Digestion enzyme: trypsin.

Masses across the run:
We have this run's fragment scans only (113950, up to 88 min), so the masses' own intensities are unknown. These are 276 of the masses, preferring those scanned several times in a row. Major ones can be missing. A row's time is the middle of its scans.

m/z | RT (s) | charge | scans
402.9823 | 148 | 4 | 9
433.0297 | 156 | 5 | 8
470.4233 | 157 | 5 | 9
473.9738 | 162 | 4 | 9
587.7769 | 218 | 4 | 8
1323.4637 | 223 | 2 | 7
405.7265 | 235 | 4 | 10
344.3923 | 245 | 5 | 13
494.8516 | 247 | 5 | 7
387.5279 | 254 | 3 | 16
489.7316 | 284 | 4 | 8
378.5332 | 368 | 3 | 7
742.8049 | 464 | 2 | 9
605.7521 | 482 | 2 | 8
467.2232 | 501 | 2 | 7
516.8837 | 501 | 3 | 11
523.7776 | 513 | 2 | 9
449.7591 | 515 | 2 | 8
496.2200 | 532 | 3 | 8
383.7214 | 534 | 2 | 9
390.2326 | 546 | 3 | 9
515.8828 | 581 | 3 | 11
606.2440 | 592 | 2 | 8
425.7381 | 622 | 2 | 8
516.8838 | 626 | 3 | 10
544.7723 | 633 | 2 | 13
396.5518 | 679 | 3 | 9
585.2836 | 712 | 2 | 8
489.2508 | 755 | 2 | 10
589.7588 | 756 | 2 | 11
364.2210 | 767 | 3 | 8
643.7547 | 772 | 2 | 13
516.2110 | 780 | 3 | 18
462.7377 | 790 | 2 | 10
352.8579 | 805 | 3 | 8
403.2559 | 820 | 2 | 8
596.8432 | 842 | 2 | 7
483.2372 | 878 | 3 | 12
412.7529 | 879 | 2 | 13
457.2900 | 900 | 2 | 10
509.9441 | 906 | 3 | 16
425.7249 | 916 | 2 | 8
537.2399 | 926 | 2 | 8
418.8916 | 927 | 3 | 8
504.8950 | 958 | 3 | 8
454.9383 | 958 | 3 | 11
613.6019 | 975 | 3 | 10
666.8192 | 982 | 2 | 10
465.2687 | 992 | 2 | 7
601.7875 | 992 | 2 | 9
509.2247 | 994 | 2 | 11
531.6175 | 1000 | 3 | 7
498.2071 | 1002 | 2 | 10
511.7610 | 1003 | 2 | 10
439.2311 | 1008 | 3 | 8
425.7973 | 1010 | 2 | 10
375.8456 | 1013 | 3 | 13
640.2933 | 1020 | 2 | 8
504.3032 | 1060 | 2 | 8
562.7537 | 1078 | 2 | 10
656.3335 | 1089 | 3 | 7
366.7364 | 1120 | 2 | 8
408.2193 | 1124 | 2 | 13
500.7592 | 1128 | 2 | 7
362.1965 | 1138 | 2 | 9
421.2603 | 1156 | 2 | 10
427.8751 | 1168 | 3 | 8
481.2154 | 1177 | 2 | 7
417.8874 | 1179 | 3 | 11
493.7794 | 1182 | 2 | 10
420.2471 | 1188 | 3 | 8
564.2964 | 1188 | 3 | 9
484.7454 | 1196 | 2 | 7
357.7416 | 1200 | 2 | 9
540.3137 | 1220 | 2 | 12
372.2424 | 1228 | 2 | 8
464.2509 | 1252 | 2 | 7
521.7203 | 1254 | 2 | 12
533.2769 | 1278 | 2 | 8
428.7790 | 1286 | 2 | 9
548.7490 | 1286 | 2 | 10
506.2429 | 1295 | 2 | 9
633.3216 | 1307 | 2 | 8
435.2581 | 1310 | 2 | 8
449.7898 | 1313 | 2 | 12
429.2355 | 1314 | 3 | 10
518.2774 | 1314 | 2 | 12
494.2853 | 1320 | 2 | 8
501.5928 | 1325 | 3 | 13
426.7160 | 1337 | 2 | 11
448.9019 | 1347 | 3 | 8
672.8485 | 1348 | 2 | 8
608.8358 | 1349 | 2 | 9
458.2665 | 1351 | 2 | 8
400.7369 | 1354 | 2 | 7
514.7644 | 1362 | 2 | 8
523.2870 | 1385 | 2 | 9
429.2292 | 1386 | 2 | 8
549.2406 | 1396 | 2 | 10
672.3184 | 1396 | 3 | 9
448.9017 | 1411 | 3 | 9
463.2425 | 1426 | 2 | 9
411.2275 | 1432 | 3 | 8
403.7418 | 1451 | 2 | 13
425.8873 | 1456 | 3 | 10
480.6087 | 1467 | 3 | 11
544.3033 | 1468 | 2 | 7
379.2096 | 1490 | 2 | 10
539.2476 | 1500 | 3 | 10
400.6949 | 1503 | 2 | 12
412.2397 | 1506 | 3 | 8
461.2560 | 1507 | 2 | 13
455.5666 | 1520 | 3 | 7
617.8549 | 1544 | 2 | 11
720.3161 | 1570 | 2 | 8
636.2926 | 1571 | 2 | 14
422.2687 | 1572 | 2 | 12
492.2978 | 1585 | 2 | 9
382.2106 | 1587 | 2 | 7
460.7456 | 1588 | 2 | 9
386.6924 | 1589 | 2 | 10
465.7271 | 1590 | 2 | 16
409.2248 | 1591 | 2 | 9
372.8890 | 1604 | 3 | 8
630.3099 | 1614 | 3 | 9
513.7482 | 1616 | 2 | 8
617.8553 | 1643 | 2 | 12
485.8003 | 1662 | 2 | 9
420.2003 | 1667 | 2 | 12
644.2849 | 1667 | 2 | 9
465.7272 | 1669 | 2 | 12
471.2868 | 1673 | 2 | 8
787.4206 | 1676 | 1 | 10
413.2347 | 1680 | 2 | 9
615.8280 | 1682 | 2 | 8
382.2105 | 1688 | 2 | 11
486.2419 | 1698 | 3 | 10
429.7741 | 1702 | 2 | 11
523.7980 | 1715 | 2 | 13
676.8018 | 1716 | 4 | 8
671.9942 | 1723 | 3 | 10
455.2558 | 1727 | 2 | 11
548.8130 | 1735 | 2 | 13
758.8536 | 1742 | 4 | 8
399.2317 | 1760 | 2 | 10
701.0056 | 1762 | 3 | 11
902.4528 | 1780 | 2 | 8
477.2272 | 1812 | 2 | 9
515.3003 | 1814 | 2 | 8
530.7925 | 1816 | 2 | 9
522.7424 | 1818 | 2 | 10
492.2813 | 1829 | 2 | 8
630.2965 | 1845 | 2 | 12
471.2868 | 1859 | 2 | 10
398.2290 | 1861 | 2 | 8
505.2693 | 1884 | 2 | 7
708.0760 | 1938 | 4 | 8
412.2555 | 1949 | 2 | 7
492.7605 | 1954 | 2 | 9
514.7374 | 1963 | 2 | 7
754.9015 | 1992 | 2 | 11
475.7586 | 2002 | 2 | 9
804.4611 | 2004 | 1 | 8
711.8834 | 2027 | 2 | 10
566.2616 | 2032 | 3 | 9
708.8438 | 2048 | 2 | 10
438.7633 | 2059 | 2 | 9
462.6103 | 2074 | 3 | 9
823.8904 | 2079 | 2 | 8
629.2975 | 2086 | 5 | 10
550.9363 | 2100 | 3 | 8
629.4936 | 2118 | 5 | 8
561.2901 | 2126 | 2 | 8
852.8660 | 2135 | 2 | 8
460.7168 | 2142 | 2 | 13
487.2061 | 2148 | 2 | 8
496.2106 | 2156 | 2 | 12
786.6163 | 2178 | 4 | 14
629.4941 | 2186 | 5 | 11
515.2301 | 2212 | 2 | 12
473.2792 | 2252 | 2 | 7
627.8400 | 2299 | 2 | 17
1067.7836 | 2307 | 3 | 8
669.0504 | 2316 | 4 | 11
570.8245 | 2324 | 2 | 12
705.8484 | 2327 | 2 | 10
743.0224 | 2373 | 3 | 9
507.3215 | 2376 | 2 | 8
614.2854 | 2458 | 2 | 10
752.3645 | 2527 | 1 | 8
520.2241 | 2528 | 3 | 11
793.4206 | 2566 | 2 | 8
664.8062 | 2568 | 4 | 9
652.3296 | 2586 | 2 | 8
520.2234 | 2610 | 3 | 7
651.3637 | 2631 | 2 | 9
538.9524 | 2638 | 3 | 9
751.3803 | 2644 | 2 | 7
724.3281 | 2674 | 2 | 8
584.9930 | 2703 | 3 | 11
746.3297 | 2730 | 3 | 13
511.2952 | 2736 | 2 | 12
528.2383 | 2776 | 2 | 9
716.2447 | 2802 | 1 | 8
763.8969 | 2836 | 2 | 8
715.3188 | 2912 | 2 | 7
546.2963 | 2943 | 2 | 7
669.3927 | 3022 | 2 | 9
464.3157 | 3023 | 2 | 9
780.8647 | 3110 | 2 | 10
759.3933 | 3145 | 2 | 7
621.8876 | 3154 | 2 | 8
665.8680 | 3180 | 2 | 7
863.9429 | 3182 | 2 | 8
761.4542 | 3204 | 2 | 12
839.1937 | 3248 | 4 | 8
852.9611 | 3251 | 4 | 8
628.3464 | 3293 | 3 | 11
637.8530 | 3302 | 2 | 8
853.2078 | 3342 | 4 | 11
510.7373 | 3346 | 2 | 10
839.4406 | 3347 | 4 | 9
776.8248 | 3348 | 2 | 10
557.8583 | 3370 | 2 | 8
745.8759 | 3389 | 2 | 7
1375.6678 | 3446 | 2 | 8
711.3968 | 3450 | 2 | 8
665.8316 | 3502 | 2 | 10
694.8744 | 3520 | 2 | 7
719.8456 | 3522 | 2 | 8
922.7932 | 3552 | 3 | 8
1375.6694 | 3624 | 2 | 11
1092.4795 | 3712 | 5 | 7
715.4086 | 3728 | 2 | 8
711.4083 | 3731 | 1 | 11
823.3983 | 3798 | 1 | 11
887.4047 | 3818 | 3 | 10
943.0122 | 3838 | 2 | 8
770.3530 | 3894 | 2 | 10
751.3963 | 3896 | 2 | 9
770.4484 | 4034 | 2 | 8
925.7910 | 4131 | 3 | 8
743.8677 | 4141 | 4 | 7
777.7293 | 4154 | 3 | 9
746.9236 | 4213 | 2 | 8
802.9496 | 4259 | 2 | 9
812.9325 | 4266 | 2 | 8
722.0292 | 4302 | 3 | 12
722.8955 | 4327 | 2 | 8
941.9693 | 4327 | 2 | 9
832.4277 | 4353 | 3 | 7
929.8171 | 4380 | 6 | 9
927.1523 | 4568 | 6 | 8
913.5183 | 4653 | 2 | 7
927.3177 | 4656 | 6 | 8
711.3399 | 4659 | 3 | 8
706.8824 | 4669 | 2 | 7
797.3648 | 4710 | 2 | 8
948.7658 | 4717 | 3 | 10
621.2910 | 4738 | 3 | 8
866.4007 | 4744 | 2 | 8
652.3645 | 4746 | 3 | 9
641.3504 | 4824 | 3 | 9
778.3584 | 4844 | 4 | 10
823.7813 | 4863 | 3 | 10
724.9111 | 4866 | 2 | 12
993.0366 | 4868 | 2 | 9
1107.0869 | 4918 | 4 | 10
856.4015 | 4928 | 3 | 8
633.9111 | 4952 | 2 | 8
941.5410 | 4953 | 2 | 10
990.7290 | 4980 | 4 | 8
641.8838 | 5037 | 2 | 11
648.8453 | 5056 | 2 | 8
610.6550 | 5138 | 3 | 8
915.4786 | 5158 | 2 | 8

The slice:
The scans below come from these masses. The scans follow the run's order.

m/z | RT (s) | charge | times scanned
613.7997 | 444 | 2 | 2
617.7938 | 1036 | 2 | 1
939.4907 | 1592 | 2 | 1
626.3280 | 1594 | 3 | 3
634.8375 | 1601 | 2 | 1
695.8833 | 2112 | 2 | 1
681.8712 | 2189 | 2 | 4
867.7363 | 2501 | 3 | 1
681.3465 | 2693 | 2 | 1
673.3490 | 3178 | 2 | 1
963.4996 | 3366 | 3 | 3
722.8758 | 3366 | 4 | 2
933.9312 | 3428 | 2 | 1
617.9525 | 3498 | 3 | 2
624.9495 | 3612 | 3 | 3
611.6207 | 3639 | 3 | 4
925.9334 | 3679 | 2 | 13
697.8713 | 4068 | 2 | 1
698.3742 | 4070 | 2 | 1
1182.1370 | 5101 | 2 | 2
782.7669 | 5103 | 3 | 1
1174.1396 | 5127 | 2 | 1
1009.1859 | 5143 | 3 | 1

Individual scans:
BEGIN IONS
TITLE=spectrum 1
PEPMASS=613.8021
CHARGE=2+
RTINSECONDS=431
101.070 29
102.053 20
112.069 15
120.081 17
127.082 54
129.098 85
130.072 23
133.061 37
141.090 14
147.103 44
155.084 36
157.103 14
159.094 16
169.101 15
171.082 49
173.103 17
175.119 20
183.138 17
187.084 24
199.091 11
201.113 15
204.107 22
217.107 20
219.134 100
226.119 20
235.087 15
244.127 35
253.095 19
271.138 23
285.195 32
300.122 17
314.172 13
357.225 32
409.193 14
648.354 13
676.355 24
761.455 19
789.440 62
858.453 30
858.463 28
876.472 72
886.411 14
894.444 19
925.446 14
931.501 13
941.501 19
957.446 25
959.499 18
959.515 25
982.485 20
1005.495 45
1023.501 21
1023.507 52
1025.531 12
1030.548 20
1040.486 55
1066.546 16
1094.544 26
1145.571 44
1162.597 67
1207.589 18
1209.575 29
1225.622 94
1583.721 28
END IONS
Candidate: HDRPGLLSM[+15.9949]AN, 99%
Identified fragments:
133.061  y1
235.087  b2-H2O
253.095  b2
409.193  b3
676.355  b6
789.440  b7
858.463  b8-H2O
876.472  b8
959.515  b9-CH4SO
1005.495  b9-H2O
1023.507  b9
1030.548  b10-CH4SO
1066.546  a10
1094.544  b10

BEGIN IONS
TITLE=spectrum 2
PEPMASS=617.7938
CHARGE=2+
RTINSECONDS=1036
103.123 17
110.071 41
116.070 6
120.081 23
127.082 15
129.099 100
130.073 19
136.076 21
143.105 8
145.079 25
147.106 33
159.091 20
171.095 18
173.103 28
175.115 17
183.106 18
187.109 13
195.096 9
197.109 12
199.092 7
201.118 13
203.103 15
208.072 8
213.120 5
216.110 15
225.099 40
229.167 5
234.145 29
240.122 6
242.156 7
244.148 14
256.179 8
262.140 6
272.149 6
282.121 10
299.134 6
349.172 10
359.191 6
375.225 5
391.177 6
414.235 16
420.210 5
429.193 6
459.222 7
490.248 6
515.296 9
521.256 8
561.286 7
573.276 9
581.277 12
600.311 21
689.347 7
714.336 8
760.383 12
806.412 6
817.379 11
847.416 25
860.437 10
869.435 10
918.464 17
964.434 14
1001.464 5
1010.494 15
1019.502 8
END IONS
Candidate: SHGFWVTAN[+0.9840]SK, 99%
Identified fragments:
110.071  H immonium
120.081  F immonium
159.091  W immonium
225.099  b2
234.145  y2
282.121  b3
299.134  b5-H2O^2+
349.172  y3
391.177  int GFW
420.210  y4
429.193  b4
490.248  int GFWV
521.256  y5
714.336  b6
806.412  y7
1010.494  y9

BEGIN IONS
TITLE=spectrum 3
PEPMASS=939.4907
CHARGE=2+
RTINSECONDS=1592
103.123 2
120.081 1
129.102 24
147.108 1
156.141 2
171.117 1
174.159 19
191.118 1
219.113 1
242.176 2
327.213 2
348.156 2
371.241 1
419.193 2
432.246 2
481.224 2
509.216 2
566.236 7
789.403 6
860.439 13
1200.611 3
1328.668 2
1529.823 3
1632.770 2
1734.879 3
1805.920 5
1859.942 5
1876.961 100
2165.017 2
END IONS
Candidate: AFEALQGEYINNRPVR via the M+1 peak, 90%
Identified fragments:
120.081  F immonium
191.118  a2
219.113  b2
348.156  b3
371.241  y3
419.193  b4
1200.611  y10-NH3
1328.668  y11-NH3
1529.823  y13
1805.920  y15
1876.961  prec

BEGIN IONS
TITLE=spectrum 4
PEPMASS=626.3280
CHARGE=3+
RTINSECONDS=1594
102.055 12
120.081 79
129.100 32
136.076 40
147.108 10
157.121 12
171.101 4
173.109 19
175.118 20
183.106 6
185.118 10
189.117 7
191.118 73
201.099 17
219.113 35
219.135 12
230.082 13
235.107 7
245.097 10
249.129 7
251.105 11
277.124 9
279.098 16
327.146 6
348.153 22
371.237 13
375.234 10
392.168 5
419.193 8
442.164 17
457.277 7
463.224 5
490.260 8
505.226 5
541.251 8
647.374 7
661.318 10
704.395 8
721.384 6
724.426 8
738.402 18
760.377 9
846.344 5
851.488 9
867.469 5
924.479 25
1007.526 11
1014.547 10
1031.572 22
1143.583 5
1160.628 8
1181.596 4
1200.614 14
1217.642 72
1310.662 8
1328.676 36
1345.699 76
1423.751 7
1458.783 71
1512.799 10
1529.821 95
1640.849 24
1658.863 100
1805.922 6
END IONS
Candidate: AFEALQGEYINNRPVR, 99%
Identified fragments:
102.055  E immonium
120.081  F immonium
136.076  Y immonium
175.118  y1
191.118  a2
219.113  b2
348.153  b3
371.237  y3
419.193  b4
721.384  y12-NH3^2+
738.402  y6-NH3
851.488  y7-NH3
1014.547  y8-NH3
1031.572  y8
1143.583  y9-NH3
1160.628  y9
1200.614  y10-NH3
1217.642  y10
1328.676  y11-NH3
1345.699  y11
1458.783  y12
1512.799  y13-NH3
1529.821  y13
1640.849  y14-H2O
1658.863  y14
1805.922  y15

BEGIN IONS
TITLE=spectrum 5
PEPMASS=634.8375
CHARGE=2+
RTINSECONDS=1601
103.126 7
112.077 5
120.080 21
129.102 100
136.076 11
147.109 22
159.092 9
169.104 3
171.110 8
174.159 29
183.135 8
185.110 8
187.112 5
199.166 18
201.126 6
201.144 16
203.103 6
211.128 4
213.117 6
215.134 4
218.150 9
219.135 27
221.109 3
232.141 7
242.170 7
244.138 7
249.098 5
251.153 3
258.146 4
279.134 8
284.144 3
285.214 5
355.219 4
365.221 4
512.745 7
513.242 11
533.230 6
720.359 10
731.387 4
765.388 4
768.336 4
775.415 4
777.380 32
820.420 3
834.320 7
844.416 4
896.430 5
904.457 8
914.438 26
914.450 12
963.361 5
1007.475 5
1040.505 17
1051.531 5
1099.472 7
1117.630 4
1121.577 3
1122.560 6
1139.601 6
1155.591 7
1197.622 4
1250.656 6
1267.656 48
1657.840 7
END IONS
Candidate: LLQHGPEEFAK, 99%
Identified fragments:
120.080  F immonium
129.102  y1-H2O
201.126  y2-NH3
218.150  y2
365.221  y3
512.745  y9-H2O^2+
513.242  y9-NH3^2+
720.359  y6
775.415  b7
777.380  y7
896.430  y8-H2O
904.457  b8
914.438  y8
1051.531  b9
1122.560  b10
1155.591  y10

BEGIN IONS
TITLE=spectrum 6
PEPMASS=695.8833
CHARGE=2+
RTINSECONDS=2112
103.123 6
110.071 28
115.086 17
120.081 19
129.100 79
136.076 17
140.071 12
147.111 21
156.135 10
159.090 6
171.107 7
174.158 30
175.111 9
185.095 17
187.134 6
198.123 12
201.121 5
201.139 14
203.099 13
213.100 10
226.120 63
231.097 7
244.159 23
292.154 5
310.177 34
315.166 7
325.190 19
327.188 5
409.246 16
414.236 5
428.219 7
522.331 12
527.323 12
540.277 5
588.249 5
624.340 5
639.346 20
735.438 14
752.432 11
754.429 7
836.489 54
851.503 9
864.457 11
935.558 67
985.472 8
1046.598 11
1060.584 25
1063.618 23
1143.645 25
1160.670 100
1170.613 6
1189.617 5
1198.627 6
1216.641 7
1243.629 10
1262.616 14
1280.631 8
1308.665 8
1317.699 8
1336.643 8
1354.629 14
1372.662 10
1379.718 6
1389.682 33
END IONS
Candidate: ETPQVTNVLVYK, 99%
Identified fragments:
136.076  Y immonium
147.111  y1
231.097  b2
310.177  y2
315.166  int VTN
325.190  int PQV
409.246  y3
414.236  int VTNV
522.331  y4
540.277  int PQVTN
639.346  int PQVTNV
735.438  y6
836.489  y7
935.558  y8
1046.598  y9-NH3
1063.618  y9
1143.645  y10-NH3
1160.670  y10

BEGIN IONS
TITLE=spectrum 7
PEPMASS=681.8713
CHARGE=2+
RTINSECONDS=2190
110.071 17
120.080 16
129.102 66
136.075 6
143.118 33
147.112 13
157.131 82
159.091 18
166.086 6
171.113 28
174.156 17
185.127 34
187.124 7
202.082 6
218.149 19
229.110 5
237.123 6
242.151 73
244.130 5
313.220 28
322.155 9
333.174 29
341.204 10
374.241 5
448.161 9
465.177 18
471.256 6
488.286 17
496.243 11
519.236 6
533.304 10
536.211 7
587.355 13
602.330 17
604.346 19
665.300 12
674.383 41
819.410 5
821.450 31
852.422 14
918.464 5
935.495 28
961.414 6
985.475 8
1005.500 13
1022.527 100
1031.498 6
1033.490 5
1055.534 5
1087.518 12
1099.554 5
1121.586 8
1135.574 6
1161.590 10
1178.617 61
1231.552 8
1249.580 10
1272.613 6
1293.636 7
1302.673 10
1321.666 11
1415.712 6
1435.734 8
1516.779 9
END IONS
Candidate: AIGVSNFSVNNIK, 99%
Identified fragments:
120.080  F immonium
129.102  y1-H2O
143.118  int IG-CO
147.112  y1
157.131  a2
171.113  int IG
185.127  b2
202.082  int SN
242.151  b3
244.130  int GVS
374.241  y3
471.256  y4-NH3
488.286  y4
587.355  y5
674.383  y6
821.450  y7
918.464  y8-NH3
935.495  y8
1005.500  y9-NH3
1022.527  y9
1121.586  y10
1161.590  y11-NH3
1178.617  y11

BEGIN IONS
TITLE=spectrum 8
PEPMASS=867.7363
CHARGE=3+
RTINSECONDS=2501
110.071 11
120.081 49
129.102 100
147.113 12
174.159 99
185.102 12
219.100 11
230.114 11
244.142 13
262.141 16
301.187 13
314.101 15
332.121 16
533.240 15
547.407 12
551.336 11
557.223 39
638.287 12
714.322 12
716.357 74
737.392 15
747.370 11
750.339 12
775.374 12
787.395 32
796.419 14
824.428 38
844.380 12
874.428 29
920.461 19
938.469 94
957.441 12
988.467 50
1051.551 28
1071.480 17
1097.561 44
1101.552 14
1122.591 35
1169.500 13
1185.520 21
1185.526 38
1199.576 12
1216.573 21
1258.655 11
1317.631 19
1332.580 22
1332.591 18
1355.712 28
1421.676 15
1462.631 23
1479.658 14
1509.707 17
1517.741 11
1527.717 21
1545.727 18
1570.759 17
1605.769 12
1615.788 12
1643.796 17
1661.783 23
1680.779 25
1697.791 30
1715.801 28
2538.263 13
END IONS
Candidate: DSEFVEHLNNFM[+15.9949]AINSADHIGPK, 99%
Identified fragments:
110.071  H immonium
120.081  F immonium
129.102  y1-H2O
147.113  y1
301.187  y3
314.101  b3-H2O
551.336  y5
737.392  y7
824.428  y8
920.461  y9-H2O
938.469  y9
957.441  b8
1051.551  y10
1071.480  b9
1122.591  y11
1185.520  b10
1332.580  b11

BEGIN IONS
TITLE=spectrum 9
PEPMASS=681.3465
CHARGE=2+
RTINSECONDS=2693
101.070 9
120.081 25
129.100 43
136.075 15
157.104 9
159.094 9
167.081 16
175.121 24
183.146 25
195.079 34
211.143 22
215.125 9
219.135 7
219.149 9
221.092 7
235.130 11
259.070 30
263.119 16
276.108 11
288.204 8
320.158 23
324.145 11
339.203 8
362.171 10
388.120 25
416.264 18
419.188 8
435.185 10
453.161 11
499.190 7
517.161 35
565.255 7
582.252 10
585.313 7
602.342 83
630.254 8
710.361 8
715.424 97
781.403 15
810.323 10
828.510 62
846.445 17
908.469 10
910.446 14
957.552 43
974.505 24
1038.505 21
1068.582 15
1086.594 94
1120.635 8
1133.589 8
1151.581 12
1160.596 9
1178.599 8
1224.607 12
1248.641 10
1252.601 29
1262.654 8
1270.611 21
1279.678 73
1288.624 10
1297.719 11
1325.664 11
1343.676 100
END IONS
Candidate: QM[+15.9949]EEIIWQLR, 99%
Identified fragments:
101.070  a1
159.094  W immonium
175.121  y1
288.204  y2
388.120  b3-NH3
416.264  y3
517.161  b4-NH3
585.313  y4-NH3
602.342  y4
630.254  b5-NH3
715.424  y5
828.510  y6
957.552  y7
1068.582  y8-H2O
1086.594  y8

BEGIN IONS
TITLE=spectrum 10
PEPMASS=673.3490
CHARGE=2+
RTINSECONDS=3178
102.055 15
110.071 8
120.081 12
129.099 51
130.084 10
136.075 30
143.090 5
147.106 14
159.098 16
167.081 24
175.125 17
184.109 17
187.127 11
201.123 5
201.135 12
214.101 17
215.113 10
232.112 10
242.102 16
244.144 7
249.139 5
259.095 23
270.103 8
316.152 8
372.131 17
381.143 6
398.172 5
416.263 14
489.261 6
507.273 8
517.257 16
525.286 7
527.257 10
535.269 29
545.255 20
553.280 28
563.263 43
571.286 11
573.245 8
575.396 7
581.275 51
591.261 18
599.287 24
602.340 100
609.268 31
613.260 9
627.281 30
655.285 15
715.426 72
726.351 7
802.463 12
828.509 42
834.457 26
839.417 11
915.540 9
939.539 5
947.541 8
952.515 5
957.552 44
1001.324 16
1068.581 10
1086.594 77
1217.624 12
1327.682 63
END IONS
Against scan 9, this peptide measures about 15.99 Da lighter. Recurring here: that scan's y3, y4, y5, y6, y7 and y8.
Candidate: QMEEIIWQLR, 99%
Identified fragments:
102.055  E immonium
232.112  a2
416.263  y3
602.340  y4
613.260  b5-H2O
715.426  y5
726.351  b6-H2O
828.509  y6
939.539  y7-H2O
957.552  y7
1068.581  y8-H2O
1086.594  y8

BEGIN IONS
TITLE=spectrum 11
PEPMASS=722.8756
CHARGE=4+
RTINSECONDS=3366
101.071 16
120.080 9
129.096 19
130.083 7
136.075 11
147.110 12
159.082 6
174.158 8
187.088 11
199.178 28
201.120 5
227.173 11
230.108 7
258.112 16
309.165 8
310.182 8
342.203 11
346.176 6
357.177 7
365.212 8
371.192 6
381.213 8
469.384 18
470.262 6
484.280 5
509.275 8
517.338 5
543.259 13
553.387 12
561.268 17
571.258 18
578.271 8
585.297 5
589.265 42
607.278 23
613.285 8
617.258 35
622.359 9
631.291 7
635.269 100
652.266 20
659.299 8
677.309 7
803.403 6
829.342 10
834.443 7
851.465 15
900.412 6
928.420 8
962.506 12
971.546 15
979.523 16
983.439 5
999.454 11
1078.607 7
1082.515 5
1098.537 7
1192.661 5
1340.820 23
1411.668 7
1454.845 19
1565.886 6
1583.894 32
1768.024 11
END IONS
Candidate: LLDAAVVGQEHYDVATQVQQTLQAYK, 90%
Identified fragments:
101.071  Q immonium
136.075  Y immonium
199.178  a2
227.173  b2
310.182  y2
342.203  b3
381.213  y3
484.280  b5
509.275  y4
622.359  y5
834.443  y7-NH3
851.465  y7
962.506  y8-NH3
979.523  y8
1078.607  y9
1411.668  b13

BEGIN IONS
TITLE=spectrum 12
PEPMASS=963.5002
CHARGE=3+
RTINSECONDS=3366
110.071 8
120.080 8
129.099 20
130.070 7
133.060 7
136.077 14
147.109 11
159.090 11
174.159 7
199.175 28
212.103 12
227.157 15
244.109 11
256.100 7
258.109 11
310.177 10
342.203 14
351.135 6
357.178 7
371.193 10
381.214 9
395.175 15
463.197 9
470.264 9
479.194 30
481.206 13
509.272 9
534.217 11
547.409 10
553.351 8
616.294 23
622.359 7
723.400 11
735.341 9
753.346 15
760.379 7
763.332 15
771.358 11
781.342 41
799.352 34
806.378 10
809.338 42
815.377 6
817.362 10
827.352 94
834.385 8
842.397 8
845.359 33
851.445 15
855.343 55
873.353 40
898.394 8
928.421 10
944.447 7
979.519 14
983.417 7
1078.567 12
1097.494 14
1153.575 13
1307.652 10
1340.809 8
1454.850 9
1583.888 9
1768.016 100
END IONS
The same neutral mass as scan 11, at another charge and at about the same time. Recurring here: scan 11's b3, y2, y3, y4, y5 and y8.
Candidate: LLDAAVVGQEHYDVATQVQQTLQAYK, 90%
Identified fragments:
110.071  H immonium
136.077  Y immonium
310.177  y2
342.203  b3
381.214  y3
509.272  y4
622.359  y5
723.400  y6
979.519  y8
1153.575  y20^2+

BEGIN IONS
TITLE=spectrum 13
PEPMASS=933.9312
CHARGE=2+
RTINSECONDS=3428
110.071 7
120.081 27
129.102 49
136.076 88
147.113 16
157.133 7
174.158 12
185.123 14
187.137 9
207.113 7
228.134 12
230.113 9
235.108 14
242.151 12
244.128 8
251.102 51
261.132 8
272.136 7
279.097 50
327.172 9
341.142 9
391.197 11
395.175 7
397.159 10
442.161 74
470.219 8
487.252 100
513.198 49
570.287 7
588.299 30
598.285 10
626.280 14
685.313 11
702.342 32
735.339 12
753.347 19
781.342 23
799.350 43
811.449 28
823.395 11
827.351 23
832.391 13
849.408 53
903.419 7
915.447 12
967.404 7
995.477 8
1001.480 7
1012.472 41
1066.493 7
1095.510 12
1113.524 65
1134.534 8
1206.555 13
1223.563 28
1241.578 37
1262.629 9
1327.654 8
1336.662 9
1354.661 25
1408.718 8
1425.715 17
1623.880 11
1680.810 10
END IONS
Candidate: unassigned

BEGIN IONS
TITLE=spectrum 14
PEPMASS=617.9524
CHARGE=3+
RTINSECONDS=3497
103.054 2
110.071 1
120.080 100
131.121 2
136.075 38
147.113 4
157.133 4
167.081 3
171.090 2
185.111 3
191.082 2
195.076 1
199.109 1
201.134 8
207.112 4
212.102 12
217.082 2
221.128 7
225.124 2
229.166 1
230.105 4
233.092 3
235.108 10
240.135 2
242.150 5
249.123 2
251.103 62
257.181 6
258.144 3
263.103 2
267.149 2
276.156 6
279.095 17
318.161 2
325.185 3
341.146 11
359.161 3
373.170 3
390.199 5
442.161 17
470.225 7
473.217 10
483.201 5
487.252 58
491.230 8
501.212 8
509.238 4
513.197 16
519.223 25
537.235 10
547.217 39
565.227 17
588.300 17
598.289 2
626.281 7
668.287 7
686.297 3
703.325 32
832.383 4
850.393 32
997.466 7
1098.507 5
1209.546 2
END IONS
Candidate: DYYALQTFFN[+0.9840]TPNEK, 99%
Identified fragments:
120.080  F immonium
136.075  Y immonium
147.113  y1
199.109  int TP
207.112  int YA-CO
212.102  int PN
217.082  int N[+0.9840]T
221.128  int TF-CO
235.108  int YA
242.150  int LQ
249.123  int TF
251.103  a2
258.144  y2-H2O
263.103  int FN[+0.9840]
276.156  y2
279.095  b2
341.146  int PNE
373.170  y3-NH3
390.199  y3
442.161  b3
470.225  y4-NH3
487.252  y4
513.197  b4
588.300  y5
598.289  a5
626.281  b5
686.297  y6-NH3
703.325  y6
832.383  y7-H2O
850.393  y7
997.466  y8
1098.507  y9
1209.546  y10-NH3

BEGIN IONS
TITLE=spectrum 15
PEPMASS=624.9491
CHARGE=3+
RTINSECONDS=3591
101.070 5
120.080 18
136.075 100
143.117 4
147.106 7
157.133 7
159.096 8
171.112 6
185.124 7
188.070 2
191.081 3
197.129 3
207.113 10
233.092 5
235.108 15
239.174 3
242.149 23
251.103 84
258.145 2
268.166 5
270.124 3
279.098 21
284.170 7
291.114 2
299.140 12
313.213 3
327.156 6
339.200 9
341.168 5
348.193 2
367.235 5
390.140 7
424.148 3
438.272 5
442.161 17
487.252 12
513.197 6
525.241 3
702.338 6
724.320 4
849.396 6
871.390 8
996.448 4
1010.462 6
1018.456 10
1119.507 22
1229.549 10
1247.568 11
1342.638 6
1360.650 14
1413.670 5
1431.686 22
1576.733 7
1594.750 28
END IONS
Compared with scan 14, the neutral mass is about 20.99 Da heavier. The peaks in common include that scan's b2, b3 and b4. Shifted by that mass: scan 14's y6 to 724.320, y7 to 871.390, y8 to 1018.456, y9 to 1119.507.
Candidate: DYYALQTFFNTPNEK with a sodium ion in place of a proton (+21.982 Da) (unlocalised), 90%
Identified fragments:
101.070  Q immonium
120.080  F immonium
136.075  Y immonium
207.113  int YA-CO
235.108  int YA
242.149  int LQ
251.103  a2
279.098  b2
348.193  int YAL
424.148  b3-H2O
442.161  b3
513.197  b4
724.320  y6
871.390  y7
1018.456  y8
1119.507  y9
1229.549  y10-H2O
1247.568  y10
1342.638  y11-H2O
1360.650  y11
1413.670  y12-H2O
1431.686  y12
1576.733  y13-H2O
1594.750  y13

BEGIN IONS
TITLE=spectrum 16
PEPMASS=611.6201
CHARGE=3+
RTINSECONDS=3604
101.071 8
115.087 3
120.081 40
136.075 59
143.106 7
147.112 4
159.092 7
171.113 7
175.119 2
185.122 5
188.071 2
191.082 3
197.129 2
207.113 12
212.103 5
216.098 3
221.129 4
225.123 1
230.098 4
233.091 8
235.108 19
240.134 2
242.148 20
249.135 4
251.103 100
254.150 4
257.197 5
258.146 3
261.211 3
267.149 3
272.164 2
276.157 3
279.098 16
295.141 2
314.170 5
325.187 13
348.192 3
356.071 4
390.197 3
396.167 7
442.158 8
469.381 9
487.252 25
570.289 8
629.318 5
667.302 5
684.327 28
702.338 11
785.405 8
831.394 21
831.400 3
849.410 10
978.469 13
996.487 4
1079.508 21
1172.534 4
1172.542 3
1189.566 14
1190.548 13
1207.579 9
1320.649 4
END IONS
Candidate: unidentified

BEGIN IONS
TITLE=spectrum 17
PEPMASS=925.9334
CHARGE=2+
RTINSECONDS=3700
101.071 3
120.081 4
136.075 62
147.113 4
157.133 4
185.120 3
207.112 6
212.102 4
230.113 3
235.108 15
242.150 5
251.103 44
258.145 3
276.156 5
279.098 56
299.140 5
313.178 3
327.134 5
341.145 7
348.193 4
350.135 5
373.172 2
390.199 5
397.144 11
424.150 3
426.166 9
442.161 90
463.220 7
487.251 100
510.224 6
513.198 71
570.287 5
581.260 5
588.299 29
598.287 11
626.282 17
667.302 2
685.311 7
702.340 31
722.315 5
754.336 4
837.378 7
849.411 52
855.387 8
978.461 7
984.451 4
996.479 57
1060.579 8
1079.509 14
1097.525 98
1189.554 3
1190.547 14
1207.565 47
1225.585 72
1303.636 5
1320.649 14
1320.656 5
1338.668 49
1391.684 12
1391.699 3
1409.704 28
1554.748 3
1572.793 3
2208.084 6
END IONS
Compared with scan 14, this peptide measures about 0.98 Da lighter. Recurring here: that scan's b3, b4, b5, y1, y2, y3, y4 and y5. Moved by the same mass: scan 14's y6 to 702.340, y7 to 849.411, y8 to 996.479, y9 to 1097.525.
Candidate: DYYALQTFFNTPNEK, 99%
Identified fragments:
101.071  Q immonium
120.081  F immonium
136.075  Y immonium
147.113  y1
207.112  int YA-CO
212.102  int PN
230.113  int QT
235.108  int YA
242.150  int LQ
251.103  a2
258.145  y2-H2O
276.156  y2
279.098  b2
299.140  int YY-CO
327.134  int YY
341.145  int PNE
348.193  int YAL
373.172  y3-NH3
390.199  y3
424.150  b3-H2O
442.161  b3
487.251  y4
513.198  b4
570.287  y5-H2O
588.299  y5
598.287  a5
626.282  b5
685.311  y6-NH3
702.340  y6
754.336  b6
837.378  b7-H2O
849.411  y7
855.387  b7
978.461  y8-H2O
984.451  b8-H2O
996.479  y8
1079.509  y9-H2O
1097.525  y9
1207.565  y10-H2O
1225.585  y10
1320.656  y11-H2O
1338.668  y11
1391.699  y12-H2O
1409.704  y12
1554.748  y13-H2O

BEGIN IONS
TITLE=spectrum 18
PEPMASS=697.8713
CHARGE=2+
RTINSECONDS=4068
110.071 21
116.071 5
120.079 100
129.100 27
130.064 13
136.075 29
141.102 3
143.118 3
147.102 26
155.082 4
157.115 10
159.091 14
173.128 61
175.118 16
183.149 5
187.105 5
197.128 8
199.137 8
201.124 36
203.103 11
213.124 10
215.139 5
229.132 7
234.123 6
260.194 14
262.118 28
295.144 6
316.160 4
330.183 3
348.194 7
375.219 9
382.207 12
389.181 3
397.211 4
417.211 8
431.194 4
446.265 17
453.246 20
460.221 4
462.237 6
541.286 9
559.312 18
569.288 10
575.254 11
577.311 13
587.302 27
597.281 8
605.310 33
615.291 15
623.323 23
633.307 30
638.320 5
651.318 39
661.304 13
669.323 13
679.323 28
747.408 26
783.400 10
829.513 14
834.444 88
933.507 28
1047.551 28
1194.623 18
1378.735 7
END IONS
Candidate: SLFNVSGMIADLK, 99%
Identified fragments:
120.079  F immonium
173.128  a2
201.124  b2
234.123  int FN-CO
260.194  y2
262.118  int FN
330.183  b3-H2O
348.194  b3
375.219  y3
431.194  int MIAD
446.265  y4
462.237  b4
747.408  y7
834.444  y8
933.507  y9
1047.551  y10
1194.623  y11

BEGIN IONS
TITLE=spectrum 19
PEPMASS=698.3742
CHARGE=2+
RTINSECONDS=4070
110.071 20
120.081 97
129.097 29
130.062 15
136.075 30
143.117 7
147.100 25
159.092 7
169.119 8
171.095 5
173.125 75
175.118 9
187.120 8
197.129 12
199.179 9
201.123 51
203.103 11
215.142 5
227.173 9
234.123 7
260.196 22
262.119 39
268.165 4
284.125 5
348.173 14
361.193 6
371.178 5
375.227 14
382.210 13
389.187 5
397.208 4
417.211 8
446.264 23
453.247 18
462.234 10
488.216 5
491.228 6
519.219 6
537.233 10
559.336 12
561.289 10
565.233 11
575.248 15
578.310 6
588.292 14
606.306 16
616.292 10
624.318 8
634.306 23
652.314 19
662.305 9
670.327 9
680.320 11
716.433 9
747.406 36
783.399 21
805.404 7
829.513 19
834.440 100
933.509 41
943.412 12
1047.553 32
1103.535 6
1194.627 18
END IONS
Candidate: SLFNVSGMIADLK via the M+1 peak, 99%
Identified fragments:
120.081  F immonium
201.123  b2
234.123  int FN-CO
260.196  y2
262.119  int FN
375.227  y3
389.187  int SGMI
446.264  y4
462.234  b4
559.336  y5
747.406  y7
834.440  y8
933.509  y9
1047.553  y10
1194.627  y11

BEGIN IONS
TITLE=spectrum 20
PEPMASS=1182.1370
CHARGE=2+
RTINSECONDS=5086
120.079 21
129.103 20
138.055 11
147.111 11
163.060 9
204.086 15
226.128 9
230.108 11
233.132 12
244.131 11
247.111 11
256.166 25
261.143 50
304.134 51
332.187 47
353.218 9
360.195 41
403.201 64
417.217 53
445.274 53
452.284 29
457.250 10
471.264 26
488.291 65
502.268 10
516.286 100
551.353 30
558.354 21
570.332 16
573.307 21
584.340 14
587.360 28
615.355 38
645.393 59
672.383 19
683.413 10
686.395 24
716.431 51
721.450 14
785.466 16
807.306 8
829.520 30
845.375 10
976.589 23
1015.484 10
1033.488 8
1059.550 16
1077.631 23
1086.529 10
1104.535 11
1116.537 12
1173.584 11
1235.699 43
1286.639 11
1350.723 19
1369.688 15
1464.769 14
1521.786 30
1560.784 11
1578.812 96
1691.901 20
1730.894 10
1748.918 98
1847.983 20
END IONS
Candidate: VGVM[+15.9949]LVGLGGNN[+0.9840]GTTFLASILANK, 99%
Identified fragments:
120.079  F immonium
129.103  a2
147.111  y1
244.131  y2-NH3
247.111  int VM[+15.9949]
256.166  b3
304.134  int GVM[+15.9949]
332.187  y3
360.195  int VM[+15.9949]L
403.201  b4
417.217  int GVM[+15.9949]L
445.274  y4
452.284  b5-CH4SO
488.291  a5
516.286  b5
551.353  b6-CH4SO
558.354  y5
587.360  a6
615.355  b6
645.393  y6
672.383  b7
716.431  y7
785.466  b8
829.520  y8
976.589  y9
1077.631  y10
1235.699  y12
1286.639  b14
1350.723  y13
1369.688  b15-H2O
1464.769  y14
1521.786  y15
1560.784  y16-H2O
1578.812  y16
1691.901  y17
1730.894  y18-H2O
1748.918  y18
1847.983  y19

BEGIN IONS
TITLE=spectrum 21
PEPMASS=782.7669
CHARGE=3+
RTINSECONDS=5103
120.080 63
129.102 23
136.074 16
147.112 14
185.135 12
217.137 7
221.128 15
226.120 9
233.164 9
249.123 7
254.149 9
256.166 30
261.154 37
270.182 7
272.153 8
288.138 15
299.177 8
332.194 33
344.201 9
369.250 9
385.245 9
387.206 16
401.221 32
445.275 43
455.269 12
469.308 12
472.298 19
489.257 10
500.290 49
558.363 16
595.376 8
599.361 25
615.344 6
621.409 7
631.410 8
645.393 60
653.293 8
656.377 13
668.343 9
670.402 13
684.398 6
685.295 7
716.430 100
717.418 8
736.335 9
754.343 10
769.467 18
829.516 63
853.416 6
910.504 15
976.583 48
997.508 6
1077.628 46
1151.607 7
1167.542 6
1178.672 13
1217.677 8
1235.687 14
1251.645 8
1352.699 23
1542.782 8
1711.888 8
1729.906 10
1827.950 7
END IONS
Against scan 20, this peptide measures about 16.98 Da lighter. Shared peaks include that scan's y4, y5, y6, y7, y8, y9, y10 and y12.
Candidate: VGVMLVGLGGNNGTTFLASILANK, 99%
Identified fragments:
120.080  F immonium
129.102  a2
147.112  y1
221.128  int TF-CO
249.123  int TF
256.166  b3
261.154  y2
270.182  int LVG
288.138  int GVM
332.194  y3
344.201  int VML
385.245  int LASI
387.206  b4
401.221  int GVML
445.275  y4
472.298  a5
500.290  b5
558.363  y5
599.361  b6
645.393  y6
656.377  b7
716.430  y7
769.467  b8
829.516  y8
976.583  y9
1077.628  y10
1151.607  b13-NH3
1178.672  y11
1217.677  y12-H2O
1235.687  y12
1251.645  b14-H2O
1352.699  b15-H2O
1729.906  y18-H2O

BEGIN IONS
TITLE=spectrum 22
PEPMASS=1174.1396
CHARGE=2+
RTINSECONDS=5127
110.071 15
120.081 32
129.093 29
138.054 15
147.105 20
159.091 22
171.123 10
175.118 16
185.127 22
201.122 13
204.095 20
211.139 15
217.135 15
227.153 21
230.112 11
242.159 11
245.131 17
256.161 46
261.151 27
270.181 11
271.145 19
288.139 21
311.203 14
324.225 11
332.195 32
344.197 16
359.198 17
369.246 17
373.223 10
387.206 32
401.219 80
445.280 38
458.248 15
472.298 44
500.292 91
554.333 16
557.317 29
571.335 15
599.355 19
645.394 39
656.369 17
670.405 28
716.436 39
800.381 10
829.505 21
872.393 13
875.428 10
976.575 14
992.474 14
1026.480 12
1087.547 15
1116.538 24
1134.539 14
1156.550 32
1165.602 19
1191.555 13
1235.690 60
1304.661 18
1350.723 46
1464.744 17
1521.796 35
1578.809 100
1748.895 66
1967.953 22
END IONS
Against scan 21, the neutral mass is about 0.99 Da heavier. The peaks in common include scan 21's y2, y3, y4, y6, y7, y8, y9 and y12.
Candidate: VGVMLVGLGGNN[+0.9840]GTTFLASILANK, 98%
Identified fragments:
120.081  F immonium
185.127  int LA
201.122  int SI
217.135  int ML-CO
245.131  int ML
256.161  b3
261.151  y2
270.181  int LVG
288.139  int GVM
332.195  y3
344.197  int VML
387.206  b4
401.219  int GVML
445.280  y4
500.292  b5
599.355  b6
645.394  y6
656.369  b7
716.436  y7
829.505  y8
976.575  y9
1165.602  prec-NH3^2+
1235.690  y12
1350.723  y13
1464.744  y14
1521.796  y15
1578.809  y16
1748.895  y18

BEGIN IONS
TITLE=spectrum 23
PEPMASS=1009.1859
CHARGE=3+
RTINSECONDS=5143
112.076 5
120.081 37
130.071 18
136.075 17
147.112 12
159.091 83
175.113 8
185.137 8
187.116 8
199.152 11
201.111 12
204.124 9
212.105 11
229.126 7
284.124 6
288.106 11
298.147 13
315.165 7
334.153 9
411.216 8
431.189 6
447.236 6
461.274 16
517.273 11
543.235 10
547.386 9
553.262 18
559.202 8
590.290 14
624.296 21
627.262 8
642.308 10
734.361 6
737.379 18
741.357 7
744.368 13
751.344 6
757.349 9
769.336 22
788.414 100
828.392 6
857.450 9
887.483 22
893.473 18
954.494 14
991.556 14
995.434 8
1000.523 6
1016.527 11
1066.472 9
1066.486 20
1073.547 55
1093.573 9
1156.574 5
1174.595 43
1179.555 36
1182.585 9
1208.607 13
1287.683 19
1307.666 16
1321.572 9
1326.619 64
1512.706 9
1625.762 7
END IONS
Candidate: AADGDEPLPEAIFWLLLTGEVPTESQVK, 99%
Identified fragments:
120.081  F immonium
147.112  y1
159.091  W immonium
315.165  int SQV
334.153  int FW
447.236  int IFW
461.274  y4
559.202  b6
642.308  int PTESQV
744.368  int PEAIFW
769.336  b8
788.414  y7
887.483  y8
995.434  b10
1016.527  y9
1066.472  b11
1073.547  y10
1156.574  y11-H2O
1174.595  y11
1179.555  b12
1287.683  y12
1326.619  b13
1512.706  b14

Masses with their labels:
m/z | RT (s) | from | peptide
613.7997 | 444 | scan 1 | HDRPGLLSM[+15.9949]AN
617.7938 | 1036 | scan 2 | SHGFWVTAN[+0.9840]SK
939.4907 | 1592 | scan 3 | AFEALQGEYINNRPVR via the M+1 peak
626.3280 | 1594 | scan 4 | AFEALQGEYINNRPVR
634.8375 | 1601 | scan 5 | LLQHGPEEFAK
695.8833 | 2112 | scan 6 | ETPQVTNVLVYK
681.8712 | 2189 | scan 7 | AIGVSNFSVNNIK
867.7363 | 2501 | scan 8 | DSEFVEHLNNFM[+15.9949]AINSADHIGPK
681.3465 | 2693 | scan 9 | QM[+15.9949]EEIIWQLR
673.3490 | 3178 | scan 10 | QMEEIIWQLR
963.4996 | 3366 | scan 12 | LLDAAVVGQEHYDVATQVQQTLQAYK
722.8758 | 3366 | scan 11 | LLDAAVVGQEHYDVATQVQQTLQAYK
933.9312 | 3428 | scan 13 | unknown
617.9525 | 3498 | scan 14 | DYYALQTFFN[+0.9840]TPNEK
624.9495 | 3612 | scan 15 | DYYALQTFFNTPNEK and a sodium ion in place of a proton (+21.982 Da), position not fixed by the fragments
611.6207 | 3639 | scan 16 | unknown
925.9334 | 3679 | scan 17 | DYYALQTFFNTPNEK
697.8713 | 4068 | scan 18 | SLFNVSGMIADLK
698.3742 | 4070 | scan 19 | SLFNVSGMIADLK via the M+1 peak
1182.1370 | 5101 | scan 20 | VGVM[+15.9949]LVGLGGNN[+0.9840]GTTFLASILANK
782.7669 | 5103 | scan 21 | VGVMLVGLGGNNGTTFLASILANK
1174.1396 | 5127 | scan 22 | VGVMLVGLGGNN[+0.9840]GTTFLASILANK
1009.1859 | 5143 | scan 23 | AADGDEPLPEAIFWLLLTGEVPTESQVK